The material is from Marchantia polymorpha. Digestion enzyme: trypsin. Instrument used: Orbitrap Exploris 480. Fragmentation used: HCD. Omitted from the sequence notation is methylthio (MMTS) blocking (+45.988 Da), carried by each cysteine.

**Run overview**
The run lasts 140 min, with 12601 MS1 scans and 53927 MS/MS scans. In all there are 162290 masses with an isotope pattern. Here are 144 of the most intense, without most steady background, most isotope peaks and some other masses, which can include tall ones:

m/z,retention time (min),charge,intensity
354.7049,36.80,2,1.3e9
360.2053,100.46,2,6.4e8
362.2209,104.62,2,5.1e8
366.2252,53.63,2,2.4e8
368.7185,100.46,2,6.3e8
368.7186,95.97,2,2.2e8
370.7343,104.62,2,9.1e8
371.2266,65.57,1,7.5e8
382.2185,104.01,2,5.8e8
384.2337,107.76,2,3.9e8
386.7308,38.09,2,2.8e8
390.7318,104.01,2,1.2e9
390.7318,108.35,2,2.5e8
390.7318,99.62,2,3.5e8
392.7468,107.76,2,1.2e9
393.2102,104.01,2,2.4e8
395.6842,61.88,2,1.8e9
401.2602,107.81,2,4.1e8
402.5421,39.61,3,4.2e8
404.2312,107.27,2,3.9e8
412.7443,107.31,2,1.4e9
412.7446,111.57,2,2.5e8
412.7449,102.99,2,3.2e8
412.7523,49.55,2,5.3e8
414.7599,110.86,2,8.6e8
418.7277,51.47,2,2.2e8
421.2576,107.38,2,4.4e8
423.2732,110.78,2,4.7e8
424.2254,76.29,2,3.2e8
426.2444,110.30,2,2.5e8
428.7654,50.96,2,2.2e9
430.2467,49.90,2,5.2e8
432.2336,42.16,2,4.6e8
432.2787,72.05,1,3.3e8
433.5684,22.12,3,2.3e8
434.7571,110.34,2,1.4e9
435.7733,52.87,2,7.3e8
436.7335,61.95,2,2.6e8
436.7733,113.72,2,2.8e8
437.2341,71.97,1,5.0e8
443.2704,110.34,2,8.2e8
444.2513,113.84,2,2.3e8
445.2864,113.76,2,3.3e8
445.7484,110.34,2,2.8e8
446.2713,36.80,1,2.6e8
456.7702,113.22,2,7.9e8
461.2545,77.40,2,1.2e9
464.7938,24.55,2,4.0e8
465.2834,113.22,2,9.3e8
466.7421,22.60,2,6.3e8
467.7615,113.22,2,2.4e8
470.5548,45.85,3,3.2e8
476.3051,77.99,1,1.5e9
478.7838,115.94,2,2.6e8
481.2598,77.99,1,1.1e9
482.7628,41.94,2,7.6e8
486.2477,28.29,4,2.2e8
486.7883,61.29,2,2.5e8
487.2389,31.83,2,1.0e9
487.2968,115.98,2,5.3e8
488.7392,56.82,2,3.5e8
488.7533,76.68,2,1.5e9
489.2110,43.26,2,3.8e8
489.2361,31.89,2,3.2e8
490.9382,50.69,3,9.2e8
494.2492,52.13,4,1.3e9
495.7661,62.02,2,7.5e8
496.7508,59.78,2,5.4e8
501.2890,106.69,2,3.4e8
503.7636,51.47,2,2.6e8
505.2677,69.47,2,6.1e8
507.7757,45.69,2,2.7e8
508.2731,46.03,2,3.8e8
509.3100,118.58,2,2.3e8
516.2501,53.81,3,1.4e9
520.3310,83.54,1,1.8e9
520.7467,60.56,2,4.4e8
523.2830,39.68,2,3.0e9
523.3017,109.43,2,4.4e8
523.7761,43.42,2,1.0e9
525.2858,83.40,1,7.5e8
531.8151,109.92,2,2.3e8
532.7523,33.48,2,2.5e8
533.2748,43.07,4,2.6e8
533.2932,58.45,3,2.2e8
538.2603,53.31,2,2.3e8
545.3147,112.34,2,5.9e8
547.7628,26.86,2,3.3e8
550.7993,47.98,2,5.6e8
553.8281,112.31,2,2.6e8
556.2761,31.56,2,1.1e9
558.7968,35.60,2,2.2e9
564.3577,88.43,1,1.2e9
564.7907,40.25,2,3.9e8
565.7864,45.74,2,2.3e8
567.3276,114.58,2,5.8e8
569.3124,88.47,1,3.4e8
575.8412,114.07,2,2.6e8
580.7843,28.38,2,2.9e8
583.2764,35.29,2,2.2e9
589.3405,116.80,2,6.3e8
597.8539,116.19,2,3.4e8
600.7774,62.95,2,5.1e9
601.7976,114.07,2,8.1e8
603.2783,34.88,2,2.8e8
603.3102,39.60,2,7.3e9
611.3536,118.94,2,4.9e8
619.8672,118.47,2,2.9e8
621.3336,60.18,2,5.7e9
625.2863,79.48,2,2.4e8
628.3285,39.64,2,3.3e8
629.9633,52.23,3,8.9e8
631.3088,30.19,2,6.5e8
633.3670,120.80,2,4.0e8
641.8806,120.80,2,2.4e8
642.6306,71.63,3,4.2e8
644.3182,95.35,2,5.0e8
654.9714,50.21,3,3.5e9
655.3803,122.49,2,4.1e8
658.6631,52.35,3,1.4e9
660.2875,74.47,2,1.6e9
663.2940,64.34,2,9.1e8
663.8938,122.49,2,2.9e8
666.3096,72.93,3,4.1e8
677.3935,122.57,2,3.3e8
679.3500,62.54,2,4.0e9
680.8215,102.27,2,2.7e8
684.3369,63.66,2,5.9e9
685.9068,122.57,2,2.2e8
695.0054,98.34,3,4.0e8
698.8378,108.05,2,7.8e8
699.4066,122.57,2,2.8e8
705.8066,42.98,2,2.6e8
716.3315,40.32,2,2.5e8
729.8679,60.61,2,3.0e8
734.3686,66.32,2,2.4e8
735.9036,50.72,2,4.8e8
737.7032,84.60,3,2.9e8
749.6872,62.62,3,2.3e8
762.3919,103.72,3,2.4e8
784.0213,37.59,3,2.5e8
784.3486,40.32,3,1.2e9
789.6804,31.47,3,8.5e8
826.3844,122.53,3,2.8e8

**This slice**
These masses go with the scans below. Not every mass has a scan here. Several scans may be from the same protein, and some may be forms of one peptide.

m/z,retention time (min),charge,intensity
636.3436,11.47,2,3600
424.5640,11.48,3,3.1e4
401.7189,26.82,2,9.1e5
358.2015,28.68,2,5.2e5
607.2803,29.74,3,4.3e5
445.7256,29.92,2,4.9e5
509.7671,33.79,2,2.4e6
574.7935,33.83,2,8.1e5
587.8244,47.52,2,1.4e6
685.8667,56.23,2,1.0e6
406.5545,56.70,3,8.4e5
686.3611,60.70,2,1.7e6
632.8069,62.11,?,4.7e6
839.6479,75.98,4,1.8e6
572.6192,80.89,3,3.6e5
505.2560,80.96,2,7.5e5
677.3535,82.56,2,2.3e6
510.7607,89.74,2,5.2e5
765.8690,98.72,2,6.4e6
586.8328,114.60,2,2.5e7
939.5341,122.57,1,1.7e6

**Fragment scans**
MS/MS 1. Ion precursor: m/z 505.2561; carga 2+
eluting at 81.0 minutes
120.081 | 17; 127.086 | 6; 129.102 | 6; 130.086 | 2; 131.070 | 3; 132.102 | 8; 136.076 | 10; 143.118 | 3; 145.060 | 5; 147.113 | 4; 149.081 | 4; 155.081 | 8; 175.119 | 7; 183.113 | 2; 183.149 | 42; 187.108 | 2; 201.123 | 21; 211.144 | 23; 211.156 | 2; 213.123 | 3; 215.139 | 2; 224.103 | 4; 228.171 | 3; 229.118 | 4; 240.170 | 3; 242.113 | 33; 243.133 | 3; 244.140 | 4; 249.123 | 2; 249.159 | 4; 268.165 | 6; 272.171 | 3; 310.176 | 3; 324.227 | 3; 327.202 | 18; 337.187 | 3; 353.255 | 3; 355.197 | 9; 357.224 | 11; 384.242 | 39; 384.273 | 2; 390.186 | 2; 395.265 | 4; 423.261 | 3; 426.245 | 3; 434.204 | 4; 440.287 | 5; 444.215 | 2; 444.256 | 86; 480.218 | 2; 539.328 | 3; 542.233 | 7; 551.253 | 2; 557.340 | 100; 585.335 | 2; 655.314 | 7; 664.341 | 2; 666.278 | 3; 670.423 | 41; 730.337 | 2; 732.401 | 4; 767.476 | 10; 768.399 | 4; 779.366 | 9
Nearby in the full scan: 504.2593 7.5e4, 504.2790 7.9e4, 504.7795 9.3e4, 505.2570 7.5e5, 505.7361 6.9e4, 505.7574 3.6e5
Assignments:
- y1, 175.119
- y4, 542.233
- y5, 655.314
- y6, 768.399
- b2, 145.060
- b3, 242.113
- b4, 355.197
- y2-H3PO4, 244.140
- y3-H3PO4, 357.224
- y4-H3PO4, 444.256
- y5-H3PO4, 557.340
- y6-H3PO4, 670.423
- y7-H3PO4, 767.476
- y7-H3PO4²⁺, 384.242
- b3-H2O, 224.103
- b4-H2O, 337.187
- a4, 327.202
- internal-GP-CO, 127.086
- internal-GP, 155.081
- internal-LS-H2O, 183.113
- internal-PL-CO, 183.149
- internal-LS, 201.123
- internal-PL, 211.144
- internal-GPL, 268.165
- internal-PLL, 324.227
Interpretation: SGPLLSLS[Phospho]R
Est. probability: 0.95
Protein: non-specific serine/threonine protein kinase (AXG93_1762s1190, A0A176W9D5)

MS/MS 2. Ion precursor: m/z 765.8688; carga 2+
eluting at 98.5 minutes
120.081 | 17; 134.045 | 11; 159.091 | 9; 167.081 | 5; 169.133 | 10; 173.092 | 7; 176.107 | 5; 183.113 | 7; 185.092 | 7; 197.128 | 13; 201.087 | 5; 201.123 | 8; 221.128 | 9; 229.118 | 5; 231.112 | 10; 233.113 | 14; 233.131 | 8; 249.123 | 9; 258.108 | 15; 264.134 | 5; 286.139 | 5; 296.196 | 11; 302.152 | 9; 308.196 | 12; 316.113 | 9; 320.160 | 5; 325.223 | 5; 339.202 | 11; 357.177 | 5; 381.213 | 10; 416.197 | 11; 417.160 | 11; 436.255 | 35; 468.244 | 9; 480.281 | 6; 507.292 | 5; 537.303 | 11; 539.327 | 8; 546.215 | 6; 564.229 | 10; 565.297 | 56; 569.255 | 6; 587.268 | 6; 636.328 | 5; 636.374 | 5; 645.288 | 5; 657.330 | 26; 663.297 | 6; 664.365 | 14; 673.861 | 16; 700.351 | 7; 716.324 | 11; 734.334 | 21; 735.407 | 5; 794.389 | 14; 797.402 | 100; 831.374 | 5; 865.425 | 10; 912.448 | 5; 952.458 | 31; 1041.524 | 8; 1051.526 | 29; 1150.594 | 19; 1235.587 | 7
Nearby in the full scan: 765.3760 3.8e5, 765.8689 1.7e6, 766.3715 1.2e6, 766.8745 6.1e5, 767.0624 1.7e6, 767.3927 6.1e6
Assignments:
- y1, 134.045
- y2, 233.113
- y6, 700.351
- y7, 797.402
- b2, 249.123
- b3, 320.160
- b5, 564.229
- b6, 663.297
- b7, 734.334
- b10, 1041.524
- b2-H2O, 231.112
- b3-H2O, 302.152
- b5-H2O, 546.215
- b6-H2O, 645.288
- b7-H2O, 716.324
- a2, 221.128
- internal-DVA, 286.139
- internal-PPL, 308.196
- internal-AED, 316.113
- internal-PLQ, 339.202
- internal-QEV, 357.177
- internal-TAED, 417.160
- internal-PPLQ, 436.255
- internal-PLQE, 468.244
- internal-PPLQE, 565.297
- internal-PPLQEV, 664.365
- Imm-F, 120.081
Interpretation: FTAEDVAPPLQEVD
Est. probability: 0.99
Protein: KOW domain-containing protein (AXG93_3256s1440, A0A176VK13)

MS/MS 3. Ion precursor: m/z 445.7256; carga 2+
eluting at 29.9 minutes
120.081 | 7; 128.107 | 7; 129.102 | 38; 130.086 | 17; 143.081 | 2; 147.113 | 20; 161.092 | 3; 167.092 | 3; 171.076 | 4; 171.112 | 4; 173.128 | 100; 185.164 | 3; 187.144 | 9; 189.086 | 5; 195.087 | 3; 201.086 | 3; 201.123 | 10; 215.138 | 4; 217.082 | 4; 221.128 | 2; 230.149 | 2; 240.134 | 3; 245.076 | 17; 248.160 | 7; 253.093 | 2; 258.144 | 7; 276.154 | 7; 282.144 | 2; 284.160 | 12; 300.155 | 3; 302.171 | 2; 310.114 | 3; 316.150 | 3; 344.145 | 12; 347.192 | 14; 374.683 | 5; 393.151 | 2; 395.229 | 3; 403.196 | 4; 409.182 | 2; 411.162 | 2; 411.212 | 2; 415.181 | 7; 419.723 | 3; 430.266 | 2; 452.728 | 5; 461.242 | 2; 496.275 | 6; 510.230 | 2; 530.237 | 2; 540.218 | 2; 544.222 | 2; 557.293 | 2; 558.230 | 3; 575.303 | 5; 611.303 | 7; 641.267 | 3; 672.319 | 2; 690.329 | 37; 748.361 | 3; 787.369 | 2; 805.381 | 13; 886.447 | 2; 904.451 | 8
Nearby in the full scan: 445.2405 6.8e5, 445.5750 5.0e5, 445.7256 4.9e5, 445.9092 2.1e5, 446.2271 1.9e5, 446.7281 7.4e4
Assignments:
- y1, 147.113
- y2, 276.154
- y3, 347.192
- y5, 575.303
- y6, 690.329
- b2, 201.123
- b3, 316.150
- y1-H2O, 129.102
- y1-NH3, 130.086
- y2-H2O, 258.144
- y5-H2O, 557.293
- y6-H2O, 672.319
- a2, 173.128
- internal-VA, 171.112
- internal-AE, 201.086
- internal-DE-CO, 217.082
- internal-DE, 245.076
- internal-EVA-H2O, 282.144
- internal-EVA, 300.155
- internal-DEV, 344.145
- internal-DEVA, 415.181
Interpretation: SIDEVAEK
Est. probability: 0.80
Protein: Uncharacterized protein (AXG93_3562s1030, A0A176WUB7), if the peptide is right

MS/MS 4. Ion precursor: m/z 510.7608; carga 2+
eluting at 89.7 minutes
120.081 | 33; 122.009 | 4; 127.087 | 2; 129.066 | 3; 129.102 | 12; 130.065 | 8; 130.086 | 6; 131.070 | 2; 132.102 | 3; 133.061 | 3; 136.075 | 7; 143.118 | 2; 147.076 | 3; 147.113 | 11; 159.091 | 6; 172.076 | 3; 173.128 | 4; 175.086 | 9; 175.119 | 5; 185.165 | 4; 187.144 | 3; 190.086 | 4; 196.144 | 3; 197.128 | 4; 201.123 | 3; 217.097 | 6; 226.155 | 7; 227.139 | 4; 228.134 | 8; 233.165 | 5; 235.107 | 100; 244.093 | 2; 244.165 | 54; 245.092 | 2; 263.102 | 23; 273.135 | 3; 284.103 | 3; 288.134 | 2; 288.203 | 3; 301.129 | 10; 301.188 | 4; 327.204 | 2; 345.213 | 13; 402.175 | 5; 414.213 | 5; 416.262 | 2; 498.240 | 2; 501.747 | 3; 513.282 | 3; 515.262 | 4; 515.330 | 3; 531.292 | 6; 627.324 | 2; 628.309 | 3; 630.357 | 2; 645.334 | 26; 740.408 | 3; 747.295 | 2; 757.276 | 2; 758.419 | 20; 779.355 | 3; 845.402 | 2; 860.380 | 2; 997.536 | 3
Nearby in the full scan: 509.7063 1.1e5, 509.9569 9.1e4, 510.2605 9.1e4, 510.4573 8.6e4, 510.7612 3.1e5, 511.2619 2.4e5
Assignments:
- y1, 147.113
- y2, 244.165
- y3, 345.213
- y4, 531.292
- y5, 645.334
- y6, 758.419
- b2, 263.102
- y1-H2O, 129.102
- y1-NH3, 130.086
- y2-H2O, 226.155
- y2-NH3, 227.139
- y3-H2O, 327.204
- y4-H2O, 513.282
- y5-H2O, 627.324
- y5-NH3, 628.309
- y6-H2O, 740.408
- b2-H2O, 245.092
- a2, 235.107
- internal-IN, 228.134
- internal-NW-CO, 273.135
- internal-WT, 288.134
- internal-NW, 301.129
- internal-NWT, 402.175
- internal-INW, 414.213
- internal-INWT, 515.262
- Imm-F, 120.081
- Imm-W, 159.091
Interpretation: DFINWTPK
Est. probability: 0.99
Protein: non-specific serine/threonine protein kinase (AXG93_1762s1190, A0A176W9D5)

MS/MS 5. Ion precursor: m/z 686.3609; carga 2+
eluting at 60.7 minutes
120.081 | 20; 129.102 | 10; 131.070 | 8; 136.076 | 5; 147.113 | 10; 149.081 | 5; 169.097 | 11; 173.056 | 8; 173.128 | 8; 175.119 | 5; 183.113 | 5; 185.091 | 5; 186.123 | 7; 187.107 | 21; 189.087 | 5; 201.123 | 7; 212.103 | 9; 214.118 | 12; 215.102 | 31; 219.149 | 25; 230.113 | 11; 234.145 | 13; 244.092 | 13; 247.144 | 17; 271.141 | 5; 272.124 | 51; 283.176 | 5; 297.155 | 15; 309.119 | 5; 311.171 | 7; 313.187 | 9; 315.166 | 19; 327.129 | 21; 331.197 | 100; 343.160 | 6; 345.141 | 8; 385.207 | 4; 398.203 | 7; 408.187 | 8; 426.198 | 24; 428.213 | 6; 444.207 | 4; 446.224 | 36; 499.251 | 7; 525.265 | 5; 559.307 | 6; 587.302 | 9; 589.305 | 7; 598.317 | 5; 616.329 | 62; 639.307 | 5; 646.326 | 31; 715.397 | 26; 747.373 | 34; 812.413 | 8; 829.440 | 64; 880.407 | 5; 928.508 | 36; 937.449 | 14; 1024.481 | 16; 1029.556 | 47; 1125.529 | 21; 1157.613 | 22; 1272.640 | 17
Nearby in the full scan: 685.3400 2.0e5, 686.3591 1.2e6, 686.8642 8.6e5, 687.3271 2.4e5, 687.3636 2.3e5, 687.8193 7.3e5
Assignments:
- y1, 147.113
- y2, 234.145
- y3, 331.197
- y4, 446.224
- y5, 559.307
- y6, 616.329
- y7, 715.397
- y8, 829.440
- y9, 928.508
- y10, 1029.556
- y12, 1157.613
- y13, 1272.640
- b2, 215.102
- b3, 272.124
- b4, 343.160
- b5, 444.207
- y1-H2O, 129.102
- y3-H2O, 313.187
- y4-H2O, 428.213
- y6-H2O, 598.317
- y8-NH3, 812.413
- b5-H2O, 426.198
- b6-H2O, 525.265
- b7-H2O, 639.307
- a2, 187.107
- a4, 315.166
- internal-N[Deamidated]G, 173.056
- internal-TV-CO, 173.128
- internal-TV-H2O, 183.113
- internal-PS, 185.091
- internal-VN-CO, 186.123
- internal-TV, 201.123
- internal-GAT-H2O, 212.103
- internal-VN, 214.118
- internal-GAT, 230.113
- internal-N[Deamidated]GA, 244.092
- internal-NVG, 271.141
- internal-N[Deamidated]GAT, 345.141
- internal-VGID, 385.207
Interpretation: VN[Deamidated]GATVNVGIDPSK
Est. probability: 0.99
Protein: KOW domain-containing protein (AXG93_3256s1440, A0A176VK13)

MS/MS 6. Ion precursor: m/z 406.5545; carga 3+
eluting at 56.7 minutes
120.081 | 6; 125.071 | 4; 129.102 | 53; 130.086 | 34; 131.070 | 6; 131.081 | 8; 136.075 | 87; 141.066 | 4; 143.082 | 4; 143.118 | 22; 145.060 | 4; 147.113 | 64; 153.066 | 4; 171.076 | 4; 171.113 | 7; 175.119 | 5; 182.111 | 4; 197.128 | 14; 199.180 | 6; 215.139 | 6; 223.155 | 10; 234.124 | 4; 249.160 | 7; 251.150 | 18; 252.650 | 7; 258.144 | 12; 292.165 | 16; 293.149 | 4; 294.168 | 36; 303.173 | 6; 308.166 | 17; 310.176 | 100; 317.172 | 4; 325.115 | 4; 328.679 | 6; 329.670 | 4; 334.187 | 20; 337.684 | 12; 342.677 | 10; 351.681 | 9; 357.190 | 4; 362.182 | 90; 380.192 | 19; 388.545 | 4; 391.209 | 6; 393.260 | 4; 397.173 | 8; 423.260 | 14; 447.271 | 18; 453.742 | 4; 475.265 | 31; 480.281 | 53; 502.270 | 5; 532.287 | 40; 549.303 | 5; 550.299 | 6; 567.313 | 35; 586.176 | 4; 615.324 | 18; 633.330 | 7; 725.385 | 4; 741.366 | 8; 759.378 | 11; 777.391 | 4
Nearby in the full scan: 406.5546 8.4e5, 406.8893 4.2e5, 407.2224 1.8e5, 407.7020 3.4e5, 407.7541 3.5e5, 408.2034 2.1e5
Assignments:
- y1, 147.113
- y2, 310.176
- y3, 423.260
- y4, 480.281
- y5, 567.313
- y7, 725.385
- b3, 380.192
- b5, 550.299
- y1-H2O, 129.102
- y1-NH3, 130.086
- y2-H2O, 292.165
- y2-NH3, 293.149
- y5-H2O, 549.303
- b3-H2O, 362.182
- b4-H2O, 475.265
- b5-H2O, 532.287
- b6-H2O, 633.330
- b6-H2O²⁺, 317.172
- b8-H2O, 777.391
- a2, 215.139
- internal-LG-CO, 143.118
- internal-SG, 145.060
- internal-LG, 171.113
- internal-LH-CO, 223.155
- internal-LH, 251.150
- internal-SGI, 258.144
- Imm-Y, 136.075
Interpretation: ELHLGTSGIYK
Est. probability: 0.99
Protein: non-specific serine/threonine protein kinase (AXG93_1762s1190, A0A176W9D5)

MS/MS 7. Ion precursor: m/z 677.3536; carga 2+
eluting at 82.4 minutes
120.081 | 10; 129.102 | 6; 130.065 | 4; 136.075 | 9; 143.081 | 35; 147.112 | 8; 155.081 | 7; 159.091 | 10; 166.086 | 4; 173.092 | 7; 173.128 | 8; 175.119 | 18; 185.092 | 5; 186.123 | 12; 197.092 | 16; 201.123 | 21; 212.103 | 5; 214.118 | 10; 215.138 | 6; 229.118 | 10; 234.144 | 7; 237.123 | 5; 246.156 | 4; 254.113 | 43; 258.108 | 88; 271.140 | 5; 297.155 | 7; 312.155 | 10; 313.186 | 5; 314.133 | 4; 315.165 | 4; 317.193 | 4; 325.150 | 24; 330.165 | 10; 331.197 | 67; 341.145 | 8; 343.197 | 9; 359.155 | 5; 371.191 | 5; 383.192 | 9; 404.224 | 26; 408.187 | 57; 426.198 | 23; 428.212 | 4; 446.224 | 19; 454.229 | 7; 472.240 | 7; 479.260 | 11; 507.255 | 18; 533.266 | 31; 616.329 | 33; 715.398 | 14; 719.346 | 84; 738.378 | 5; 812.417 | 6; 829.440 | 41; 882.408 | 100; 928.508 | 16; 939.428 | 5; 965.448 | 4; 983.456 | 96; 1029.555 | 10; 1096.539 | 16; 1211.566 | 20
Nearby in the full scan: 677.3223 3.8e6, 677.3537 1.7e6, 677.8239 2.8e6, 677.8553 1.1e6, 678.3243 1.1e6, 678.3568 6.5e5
Assignments: no assignments
Interpretation: not identified

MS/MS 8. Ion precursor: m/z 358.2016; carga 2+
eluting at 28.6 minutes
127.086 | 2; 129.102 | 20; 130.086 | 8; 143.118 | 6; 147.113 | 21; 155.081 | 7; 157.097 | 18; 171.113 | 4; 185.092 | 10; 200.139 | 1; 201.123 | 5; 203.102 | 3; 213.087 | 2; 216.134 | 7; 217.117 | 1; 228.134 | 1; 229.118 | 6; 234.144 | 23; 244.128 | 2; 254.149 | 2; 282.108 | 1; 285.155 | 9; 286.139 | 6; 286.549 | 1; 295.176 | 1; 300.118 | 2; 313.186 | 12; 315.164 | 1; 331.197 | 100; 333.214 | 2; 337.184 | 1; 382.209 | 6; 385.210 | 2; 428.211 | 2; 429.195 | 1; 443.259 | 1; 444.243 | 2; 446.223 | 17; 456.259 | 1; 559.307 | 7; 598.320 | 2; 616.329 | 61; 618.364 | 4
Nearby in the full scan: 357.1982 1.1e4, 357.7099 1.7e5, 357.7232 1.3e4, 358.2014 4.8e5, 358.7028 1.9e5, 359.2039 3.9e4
Compared with scan 5, the neutral mass is about 656.32 Da lighter. The peaks in common include that scan's y1, y2, y3, y4, y5 and y6.
Assignments:
- y1, 147.113
- y2, 234.144
- y3, 331.197
- y4, 446.223
- y5, 559.307
- y6, 616.329
- b2, 157.097
- b4, 385.210
- y1-NH3, 130.086
- y2-H2O, 216.134
- y2-NH3, 217.117
- y3-H2O, 313.186
- y4-H2O, 428.211
- y4-NH3, 429.195
- y6-H2O, 598.320
- a2, 129.102
- internal-GI-CO, 143.118
- internal-GI, 171.113
- internal-PS, 185.092
- internal-ID-CO, 201.123
- internal-DP, 213.087
- internal-ID, 229.118
- internal-DPS-H2O, 282.108
- internal-GID, 286.139
- internal-DPS, 300.118
Interpretation: VGIDPSK
Est. probability: 0.99
Protein: KOW domain-containing protein (AXG93_3256s1440, A0A176VK13)

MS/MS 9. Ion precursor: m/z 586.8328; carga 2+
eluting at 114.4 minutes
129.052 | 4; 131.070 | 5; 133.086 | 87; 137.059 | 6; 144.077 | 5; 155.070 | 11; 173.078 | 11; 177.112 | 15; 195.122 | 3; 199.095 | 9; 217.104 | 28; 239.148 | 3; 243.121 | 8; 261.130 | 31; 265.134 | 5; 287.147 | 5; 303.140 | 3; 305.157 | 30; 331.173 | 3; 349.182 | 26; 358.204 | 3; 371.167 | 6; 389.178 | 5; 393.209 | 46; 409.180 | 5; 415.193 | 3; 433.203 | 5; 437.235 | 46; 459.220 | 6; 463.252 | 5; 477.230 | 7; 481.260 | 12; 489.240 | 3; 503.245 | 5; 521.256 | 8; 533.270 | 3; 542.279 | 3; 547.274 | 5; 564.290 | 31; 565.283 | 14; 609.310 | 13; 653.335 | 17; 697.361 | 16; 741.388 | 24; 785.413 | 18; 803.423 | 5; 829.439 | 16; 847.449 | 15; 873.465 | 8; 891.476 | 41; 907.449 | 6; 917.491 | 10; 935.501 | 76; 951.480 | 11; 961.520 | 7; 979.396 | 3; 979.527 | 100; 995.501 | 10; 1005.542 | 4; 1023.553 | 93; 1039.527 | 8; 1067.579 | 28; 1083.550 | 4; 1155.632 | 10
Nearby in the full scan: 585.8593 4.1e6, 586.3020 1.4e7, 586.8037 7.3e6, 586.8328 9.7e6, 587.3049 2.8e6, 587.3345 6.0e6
Assignments: no assignments
Interpretation: not identified

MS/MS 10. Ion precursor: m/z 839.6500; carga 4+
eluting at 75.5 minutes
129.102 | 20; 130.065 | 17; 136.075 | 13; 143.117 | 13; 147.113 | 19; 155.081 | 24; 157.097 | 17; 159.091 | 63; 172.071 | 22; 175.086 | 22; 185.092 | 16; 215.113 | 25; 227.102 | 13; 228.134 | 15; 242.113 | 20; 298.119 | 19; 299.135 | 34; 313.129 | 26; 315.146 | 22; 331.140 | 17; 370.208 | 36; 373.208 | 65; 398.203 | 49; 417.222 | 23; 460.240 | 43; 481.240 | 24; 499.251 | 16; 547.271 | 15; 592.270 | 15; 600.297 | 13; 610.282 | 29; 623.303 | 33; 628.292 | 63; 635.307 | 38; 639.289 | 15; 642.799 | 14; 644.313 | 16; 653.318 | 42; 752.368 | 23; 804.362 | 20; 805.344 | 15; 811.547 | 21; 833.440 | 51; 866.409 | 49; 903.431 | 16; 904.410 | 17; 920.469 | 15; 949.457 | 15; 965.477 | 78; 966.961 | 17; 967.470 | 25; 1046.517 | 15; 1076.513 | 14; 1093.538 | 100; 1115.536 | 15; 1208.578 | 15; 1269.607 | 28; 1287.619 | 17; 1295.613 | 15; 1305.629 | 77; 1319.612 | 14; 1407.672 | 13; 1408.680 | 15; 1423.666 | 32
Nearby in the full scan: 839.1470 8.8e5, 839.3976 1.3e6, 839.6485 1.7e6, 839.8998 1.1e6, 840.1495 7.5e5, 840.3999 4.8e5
Assignments: no assignments
Interpretation: unassigned

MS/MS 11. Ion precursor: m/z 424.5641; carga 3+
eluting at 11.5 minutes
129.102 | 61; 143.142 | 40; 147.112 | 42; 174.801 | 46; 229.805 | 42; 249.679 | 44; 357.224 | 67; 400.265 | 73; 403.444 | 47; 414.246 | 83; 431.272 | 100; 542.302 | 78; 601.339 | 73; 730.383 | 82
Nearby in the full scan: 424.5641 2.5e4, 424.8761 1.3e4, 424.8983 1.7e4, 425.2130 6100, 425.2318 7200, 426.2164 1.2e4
Assignments:
- y1, 147.112
- y3, 400.265
- y5, 601.339
- y6, 730.383
- b3, 357.224
- b4, 414.246
- b5, 542.302
- y1-H2O, 129.102
Interpretation: RSLGQESNRPK
Est. probability: 0.95
Protein: Cohesin subunit SA-3 (AXG93_1154s1680, A0A176WT40)

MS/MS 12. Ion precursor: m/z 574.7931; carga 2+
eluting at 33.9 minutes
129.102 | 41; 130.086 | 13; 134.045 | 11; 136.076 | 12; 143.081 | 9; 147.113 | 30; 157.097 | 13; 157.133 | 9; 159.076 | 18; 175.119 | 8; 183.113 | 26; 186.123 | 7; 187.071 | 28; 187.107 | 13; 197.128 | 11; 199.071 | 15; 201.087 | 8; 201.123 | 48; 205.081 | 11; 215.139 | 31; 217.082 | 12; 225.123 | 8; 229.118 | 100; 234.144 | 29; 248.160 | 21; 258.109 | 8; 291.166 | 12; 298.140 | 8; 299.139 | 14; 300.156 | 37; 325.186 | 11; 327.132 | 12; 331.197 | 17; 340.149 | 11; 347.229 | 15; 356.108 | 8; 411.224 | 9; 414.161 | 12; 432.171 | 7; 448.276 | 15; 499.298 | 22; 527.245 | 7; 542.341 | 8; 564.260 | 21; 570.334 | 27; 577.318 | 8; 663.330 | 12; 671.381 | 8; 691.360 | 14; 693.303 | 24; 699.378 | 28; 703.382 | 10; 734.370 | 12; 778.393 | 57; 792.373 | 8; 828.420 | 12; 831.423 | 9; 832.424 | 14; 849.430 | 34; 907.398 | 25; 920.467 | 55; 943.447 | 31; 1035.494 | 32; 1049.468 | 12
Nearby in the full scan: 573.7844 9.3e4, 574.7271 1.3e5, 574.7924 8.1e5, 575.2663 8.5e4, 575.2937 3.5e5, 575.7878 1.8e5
Assignments:
- y1, 147.113
- y2, 234.144
- y3, 347.229
- y4, 448.276
- y5, 577.318
- y6, 691.360
- y7, 778.393
- y8, 849.430
- y9, 920.467
- y10, 1035.494
- b2, 229.118
- b3, 300.156
- y1-H2O, 129.102
- y1-NH3, 130.086
- y8-H2O, 831.423
- a2, 201.123
- internal-AA, 143.081
- internal-AS, 159.076
- internal-DA, 187.071
- internal-TI-H2O, 197.128
- internal-TI, 215.139
- internal-DAA, 258.109
- internal-SNET, 432.171
Interpretation: LDAASNETISK
Est. probability: 0.99
Protein: Uncharacterized protein (AXG93_3562s1030, A0A176WUB7)

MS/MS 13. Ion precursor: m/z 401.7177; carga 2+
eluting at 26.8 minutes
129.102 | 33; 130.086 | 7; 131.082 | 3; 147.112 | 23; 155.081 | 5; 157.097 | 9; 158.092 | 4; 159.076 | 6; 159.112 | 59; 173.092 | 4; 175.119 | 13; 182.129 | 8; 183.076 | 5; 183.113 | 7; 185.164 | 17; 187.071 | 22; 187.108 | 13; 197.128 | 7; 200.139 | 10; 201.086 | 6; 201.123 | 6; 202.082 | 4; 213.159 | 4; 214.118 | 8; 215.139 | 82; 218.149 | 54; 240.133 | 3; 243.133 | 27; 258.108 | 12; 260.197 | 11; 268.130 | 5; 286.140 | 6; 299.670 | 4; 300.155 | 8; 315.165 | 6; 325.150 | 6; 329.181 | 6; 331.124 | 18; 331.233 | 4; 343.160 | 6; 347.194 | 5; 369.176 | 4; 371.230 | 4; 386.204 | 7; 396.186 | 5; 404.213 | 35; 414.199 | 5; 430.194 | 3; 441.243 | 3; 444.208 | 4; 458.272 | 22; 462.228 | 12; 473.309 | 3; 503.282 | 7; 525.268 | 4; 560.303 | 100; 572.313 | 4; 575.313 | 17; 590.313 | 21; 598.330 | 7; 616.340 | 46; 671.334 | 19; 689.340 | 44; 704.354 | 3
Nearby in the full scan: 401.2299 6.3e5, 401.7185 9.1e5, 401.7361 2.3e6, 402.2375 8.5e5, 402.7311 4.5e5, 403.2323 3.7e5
Assignments:
- y1, 147.112
- y2, 218.149
- y3, 347.194
- y4, 404.213
- y5, 503.282
- y6, 560.303
- y7, 689.340
- b2, 243.133
- b3, 300.155
- y1-H2O, 129.102
- y1-NH3, 130.086
- y2-H2O, 200.139
- y2-NH3, 201.123
- y3-H2O, 329.181
- y4-H2O, 386.204
- y7-H2O, 671.334
- a2, 215.139
- internal-GV, 157.097
- internal-EG-CO, 159.076
- internal-EA-CO, 173.092
- internal-EA-H2O, 183.076
- internal-EG, 187.071
- internal-EA, 201.086
- internal-GVG, 214.118
- internal-GEA, 258.108
- internal-EGV-H2O, 268.130
- internal-EGV, 286.140
- internal-EGVG, 343.160
Interpretation: LEGVGEAK
Est. probability: 0.99
Protein: Vesicle tethering protein Uso1/P115-like head domain-containing protein (AXG93_4123s1160, A0A176WL33)

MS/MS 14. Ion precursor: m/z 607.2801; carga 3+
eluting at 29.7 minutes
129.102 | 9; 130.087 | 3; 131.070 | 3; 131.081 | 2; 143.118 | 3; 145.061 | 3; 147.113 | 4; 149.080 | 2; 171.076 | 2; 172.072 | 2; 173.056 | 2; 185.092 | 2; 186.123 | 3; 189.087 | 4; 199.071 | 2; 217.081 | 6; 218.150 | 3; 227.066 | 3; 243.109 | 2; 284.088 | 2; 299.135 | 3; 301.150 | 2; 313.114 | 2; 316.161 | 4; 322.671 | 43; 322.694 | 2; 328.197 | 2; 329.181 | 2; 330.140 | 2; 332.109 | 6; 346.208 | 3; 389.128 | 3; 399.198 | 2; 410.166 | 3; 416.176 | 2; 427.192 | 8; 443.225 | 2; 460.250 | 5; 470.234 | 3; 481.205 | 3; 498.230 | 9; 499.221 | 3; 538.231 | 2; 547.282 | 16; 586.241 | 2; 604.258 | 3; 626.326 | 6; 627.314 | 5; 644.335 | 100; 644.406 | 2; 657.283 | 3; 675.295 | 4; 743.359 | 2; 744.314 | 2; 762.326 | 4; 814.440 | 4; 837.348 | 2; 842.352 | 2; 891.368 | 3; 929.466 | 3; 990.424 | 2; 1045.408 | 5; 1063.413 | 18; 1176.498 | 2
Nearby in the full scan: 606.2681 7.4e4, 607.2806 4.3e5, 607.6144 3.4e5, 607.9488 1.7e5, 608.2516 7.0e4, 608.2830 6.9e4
Assignments:
- y1, 147.113
- y2, 218.150
- y3, 346.208
- y4, 460.250
- y5, 547.282
- y6, 644.335
- y6²⁺, 322.671
- y8, 814.440
- y9, 929.466
- b2, 186.123
- b3, 301.150
- b4, 416.176
- b6, 604.258
- b7, 675.295
- b8, 762.326
- b9, 891.368
- b11, 1063.413
- b12, 1176.498
- y1-H2O, 129.102
- y1-NH3, 130.087
- y3-H2O, 328.197
- y3-NH3, 329.181
- y4-NH3, 443.225
- y6-H2O, 626.326
- y6-NH3, 627.314
- b6-H2O, 586.241
- b7-H2O, 657.283
- b8-H2O, 744.314
- b11-H2O, 1045.408
- internal-DG-CO, 145.061
- internal-TS-H2O, 171.076
- internal-DG, 173.056
- internal-PS, 185.092
- internal-TS, 189.087
- internal-DT-H2O, 199.071
- internal-DT, 217.081
- internal-NQ, 243.109
- internal-PSN, 299.135
- internal-SNQ, 330.140
- internal-DDT, 332.109
- internal-SEDG, 389.128
- internal-PSNQ, 427.192
- internal-PSNQA, 498.230
Interpretation: GKDDTSASEDGLPSNQAK
Est. probability: 0.99
Protein: Vesicle tethering protein Uso1/P115-like head domain-containing protein (AXG93_4123s1160, A0A176WL33)

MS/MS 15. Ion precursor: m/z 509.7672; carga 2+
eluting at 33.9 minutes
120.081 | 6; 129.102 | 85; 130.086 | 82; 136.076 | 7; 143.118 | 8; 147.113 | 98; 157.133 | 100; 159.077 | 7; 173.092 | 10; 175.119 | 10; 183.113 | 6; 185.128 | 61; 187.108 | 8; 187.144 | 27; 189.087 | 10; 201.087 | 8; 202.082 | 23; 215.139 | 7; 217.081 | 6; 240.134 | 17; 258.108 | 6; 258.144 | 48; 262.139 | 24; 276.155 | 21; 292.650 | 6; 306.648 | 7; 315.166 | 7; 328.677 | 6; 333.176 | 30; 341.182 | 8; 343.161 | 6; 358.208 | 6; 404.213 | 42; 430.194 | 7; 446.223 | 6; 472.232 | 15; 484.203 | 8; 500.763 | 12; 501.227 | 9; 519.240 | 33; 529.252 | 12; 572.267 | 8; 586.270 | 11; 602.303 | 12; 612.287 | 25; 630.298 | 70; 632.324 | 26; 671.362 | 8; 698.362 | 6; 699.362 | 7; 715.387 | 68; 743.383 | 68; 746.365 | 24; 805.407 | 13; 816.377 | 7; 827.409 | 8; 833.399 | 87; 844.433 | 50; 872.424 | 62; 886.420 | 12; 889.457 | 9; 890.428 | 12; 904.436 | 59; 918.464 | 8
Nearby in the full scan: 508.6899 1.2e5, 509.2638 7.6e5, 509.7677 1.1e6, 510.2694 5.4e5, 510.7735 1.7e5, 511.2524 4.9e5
Assignments:
- y1, 147.113
- y2, 276.155
- b3, 472.232
- b4, 529.252
- b5, 630.298
- b6, 743.383
- b7, 872.424
- y1-H2O, 129.102
- y1-NH3, 130.086
- y2-H2O, 258.144
- b5-H2O, 612.287
- b5-H2O²⁺, 306.648
- a5, 602.303
- a6, 715.387
- a7, 844.433
- precursor-H2O²⁺, 500.763
Interpretation: RWEGTLEK
Est. probability: 0.90
Protein: non-specific serine/threonine protein kinase (AXG93_1762s1190, A0A176W9D5)
Probably co-isolated: IASNLDAADK/2 at m/z 509.26, with b2 185.128, y2 262.139, y3 333.176, y4 404.213, y5 519.240, y6 632.324, y7 746.365, y8 833.399, y9 904.436

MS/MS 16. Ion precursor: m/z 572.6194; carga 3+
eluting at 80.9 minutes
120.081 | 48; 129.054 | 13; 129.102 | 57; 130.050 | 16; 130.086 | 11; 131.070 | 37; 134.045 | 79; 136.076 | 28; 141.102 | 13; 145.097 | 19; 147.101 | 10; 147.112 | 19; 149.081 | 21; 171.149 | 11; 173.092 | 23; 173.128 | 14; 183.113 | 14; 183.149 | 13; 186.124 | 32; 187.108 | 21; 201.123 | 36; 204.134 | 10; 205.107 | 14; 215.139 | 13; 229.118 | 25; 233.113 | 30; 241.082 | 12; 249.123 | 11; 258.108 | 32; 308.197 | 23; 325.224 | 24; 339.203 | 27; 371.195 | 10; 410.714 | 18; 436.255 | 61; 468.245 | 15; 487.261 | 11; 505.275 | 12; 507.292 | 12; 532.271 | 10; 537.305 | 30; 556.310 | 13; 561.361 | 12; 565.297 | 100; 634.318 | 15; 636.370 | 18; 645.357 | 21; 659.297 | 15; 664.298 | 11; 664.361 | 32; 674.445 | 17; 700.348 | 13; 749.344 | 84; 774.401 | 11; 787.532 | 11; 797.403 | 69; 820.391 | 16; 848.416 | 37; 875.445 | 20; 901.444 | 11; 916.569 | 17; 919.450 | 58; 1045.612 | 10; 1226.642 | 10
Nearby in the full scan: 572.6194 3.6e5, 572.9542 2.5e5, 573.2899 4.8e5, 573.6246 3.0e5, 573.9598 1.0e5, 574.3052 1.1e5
Compared with scan 2, the neutral mass is about 185.11 Da heavier. The peaks in common include that scan's y1, y2, y6 and y7. Moved by the same mass: that scan's b3 to 505.275 (b5 here), b5 to 749.344 (b7 here), b6 to 848.416 (b8 here), b7 to 919.450 (b9 here), b10 to 1226.642 (b12 here).
Assignments:
- y1, 134.045
- y2, 233.113
- y6, 700.348
- y7, 797.403
- b2, 186.124
- b5, 505.275
- b6, 634.318
- b7, 749.344
- b8, 848.416
- b9, 919.450
- b12, 1226.642
- b5-H2O, 487.261
- b9-H2O, 901.444
- internal-PPL, 308.197
- internal-PLQ, 339.203
- internal-LQE, 371.195
- internal-PPLQ, 436.255
- internal-PLQE, 468.245
- internal-PPLQE, 565.297
- internal-PPLQEV, 664.361
- Imm-F, 120.081
Interpretation: GKFTAEDVAPPLQEVD
Est. probability: 0.99
Protein: KOW domain-containing protein (AXG93_3256s1440, A0A176VK13)

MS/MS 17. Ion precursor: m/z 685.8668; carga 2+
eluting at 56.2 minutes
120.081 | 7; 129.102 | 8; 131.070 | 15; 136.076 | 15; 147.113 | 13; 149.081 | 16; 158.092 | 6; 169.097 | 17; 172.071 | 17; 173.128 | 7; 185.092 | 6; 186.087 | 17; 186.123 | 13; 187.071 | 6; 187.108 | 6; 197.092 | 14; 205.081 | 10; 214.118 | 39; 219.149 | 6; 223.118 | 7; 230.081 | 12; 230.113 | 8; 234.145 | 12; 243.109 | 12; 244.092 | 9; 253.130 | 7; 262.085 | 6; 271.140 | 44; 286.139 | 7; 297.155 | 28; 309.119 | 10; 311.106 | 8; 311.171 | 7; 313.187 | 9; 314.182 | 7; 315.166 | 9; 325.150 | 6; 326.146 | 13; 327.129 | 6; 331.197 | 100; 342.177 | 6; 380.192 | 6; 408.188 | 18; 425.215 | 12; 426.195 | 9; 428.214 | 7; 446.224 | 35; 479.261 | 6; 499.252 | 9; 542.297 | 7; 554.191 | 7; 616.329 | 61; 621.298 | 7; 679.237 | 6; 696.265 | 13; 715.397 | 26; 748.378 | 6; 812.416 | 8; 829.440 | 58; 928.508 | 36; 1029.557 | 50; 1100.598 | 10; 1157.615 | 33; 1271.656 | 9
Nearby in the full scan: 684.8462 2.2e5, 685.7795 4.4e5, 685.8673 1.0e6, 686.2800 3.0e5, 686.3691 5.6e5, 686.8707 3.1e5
Relative to scan 5, the neutral mass is about 0.99 Da lighter. Shared peaks include that scan's y3, y4, y6, y7, y8, y9, y10 and y12. Shifted by that mass: that scan's b2 to 214.118, b3 to 271.140, b4 to 342.177, y13 to 1271.656.
Assignments:
- y1, 147.113
- y2, 234.145
- y3, 331.197
- y4, 446.224
- y6, 616.329
- y7, 715.397
- y8, 829.440
- y9, 928.508
- y10, 1029.557
- y11, 1100.598
- y12, 1157.615
- y13, 1271.656
- b2, 214.118
- b3, 271.140
- b4, 342.177
- b6, 542.297
- y1-H2O, 129.102
- y3-H2O, 313.187
- y4-H2O, 428.214
- b2-NH3, 197.092
- b3-H2O, 253.130
- b4-NH3, 325.150
- b5-H2O, 425.215
- b5-NH3, 426.195
- a2, 186.123
- a4, 314.182
- internal-NG, 172.071
- internal-PS, 185.092
- internal-GAT, 230.113
- internal-NGA, 243.109
- internal-GID, 286.139
- internal-TVN-H2O, 297.155
- internal-TVN, 315.166
Interpretation: VNGATVNVGIDPSK
Est. probability: 0.99
Protein: KOW domain-containing protein (AXG93_3256s1440, A0A176VK13)

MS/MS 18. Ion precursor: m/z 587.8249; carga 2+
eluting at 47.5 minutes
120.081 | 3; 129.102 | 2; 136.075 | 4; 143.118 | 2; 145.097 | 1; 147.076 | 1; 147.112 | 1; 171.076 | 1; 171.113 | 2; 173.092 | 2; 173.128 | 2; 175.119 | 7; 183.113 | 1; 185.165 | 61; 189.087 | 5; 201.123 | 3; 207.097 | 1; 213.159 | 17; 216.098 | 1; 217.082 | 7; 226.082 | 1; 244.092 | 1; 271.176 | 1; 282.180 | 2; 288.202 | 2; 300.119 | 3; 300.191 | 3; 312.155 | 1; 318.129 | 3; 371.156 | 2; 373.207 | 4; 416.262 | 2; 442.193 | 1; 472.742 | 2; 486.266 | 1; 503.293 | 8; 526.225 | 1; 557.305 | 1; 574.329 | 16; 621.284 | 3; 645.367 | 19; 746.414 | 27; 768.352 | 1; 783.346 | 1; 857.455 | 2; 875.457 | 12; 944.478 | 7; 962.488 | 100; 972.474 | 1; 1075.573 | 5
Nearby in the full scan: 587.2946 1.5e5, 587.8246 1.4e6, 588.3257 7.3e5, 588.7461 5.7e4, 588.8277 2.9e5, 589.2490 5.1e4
Assignments:
- y1, 175.119
- y2, 288.202
- y3, 416.262
- y4, 503.293
- y5, 574.329
- y6, 645.367
- y7, 746.414
- y8, 875.457
- y9, 962.488
- y10, 1075.573
- b2, 213.159
- b3, 300.191
- y2-NH3, 271.176
- y4-NH3, 486.266
- y5-NH3, 557.305
- y9-H2O, 944.478
- y9-H2O²⁺, 472.742
- b3-H2O, 282.180
- a2, 185.165
- internal-TA-CO, 145.097
- internal-TA, 173.092
- internal-IS-CO, 173.128
- internal-IS-H2O, 183.113
- internal-SE-CO, 189.087
- internal-IS, 201.123
- internal-SQ, 216.098
- internal-SE, 217.082
- internal-SET-H2O, 300.119
- internal-SET, 318.129
Interpretation: VISETAASQLR
Est. probability: 0.99
Protein: AAA+ ATPase domain-containing protein (Mp_1g13040, A0AAF6APL1)

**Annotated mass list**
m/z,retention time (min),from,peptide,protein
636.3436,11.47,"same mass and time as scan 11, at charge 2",RSLGQESNRPK,Cohesin subunit SA-3 (A0A176WT40)
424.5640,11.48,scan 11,RSLGQESNRPK,Cohesin subunit SA-3 (A0A176WT40)
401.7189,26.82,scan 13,LEGVGEAK,Vesicle tethering protein Uso1/P115-like head domain-containing protein (A0A176WL33)
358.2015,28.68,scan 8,VGIDPSK,KOW domain-containing protein (A0A176VK13)
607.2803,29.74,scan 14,GKDDTSASEDGLPSNQAK,Vesicle tethering protein Uso1/P115-like head domain-containing protein (A0A176WL33)
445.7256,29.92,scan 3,SIDEVAEK (uncertain),"Uncharacterized protein (A0A176WUB7), if the peptide is right"
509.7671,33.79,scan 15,RWEGTLEK,non-specific serine/threonine protein kinase (A0A176W9D5)
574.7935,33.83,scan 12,LDAASNETISK,Uncharacterized protein (A0A176WUB7)
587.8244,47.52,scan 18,VISETAASQLR,AAA+ ATPase domain-containing protein (A0AAF6APL1)
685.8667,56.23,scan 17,VNGATVNVGIDPSK,KOW domain-containing protein (A0A176VK13)
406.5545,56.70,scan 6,ELHLGTSGIYK,non-specific serine/threonine protein kinase (A0A176W9D5)
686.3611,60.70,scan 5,VN[Deamidated]GATVNVGIDPSK,KOW domain-containing protein (A0A176VK13)
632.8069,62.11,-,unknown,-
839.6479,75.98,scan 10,unknown,-
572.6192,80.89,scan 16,GKFTAEDVAPPLQEVD,KOW domain-containing protein (A0A176VK13)
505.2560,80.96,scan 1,SGPLLSLS[Phospho]R,non-specific serine/threonine protein kinase (A0A176W9D5)
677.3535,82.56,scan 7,unknown,-
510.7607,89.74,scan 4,DFINWTPK,non-specific serine/threonine protein kinase (A0A176W9D5)
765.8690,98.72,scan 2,FTAEDVAPPLQEVD,KOW domain-containing protein (A0A176VK13)
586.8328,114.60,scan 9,"probably an ethoxylated polymer, in a series 44.026 Da apart in neutral mass",-
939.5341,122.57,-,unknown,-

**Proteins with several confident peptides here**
- Scans 1, 4, 6 and 15: 4 peptides of non-specific serine/threonine protein kinase (AXG93_1762s1190, A0A176W9D5). These scans cover residues 311-318, 517-527, 551-558 and 694-702 of its 1005 residues.
- Scans 2, 5, 8, 16 and 17: 4 peptides of KOW domain-containing protein (AXG93_3256s1440, A0A176VK13). These scans cover residues 146-159 and 189-204 of its 204 residues.
- Scans 13 and 14: 2 peptides of Vesicle tethering protein Uso1/P115-like head domain-containing protein (AXG93_4123s1160, A0A176WL33). These scans cover residues 822-839 and 978-985 of its 993 residues.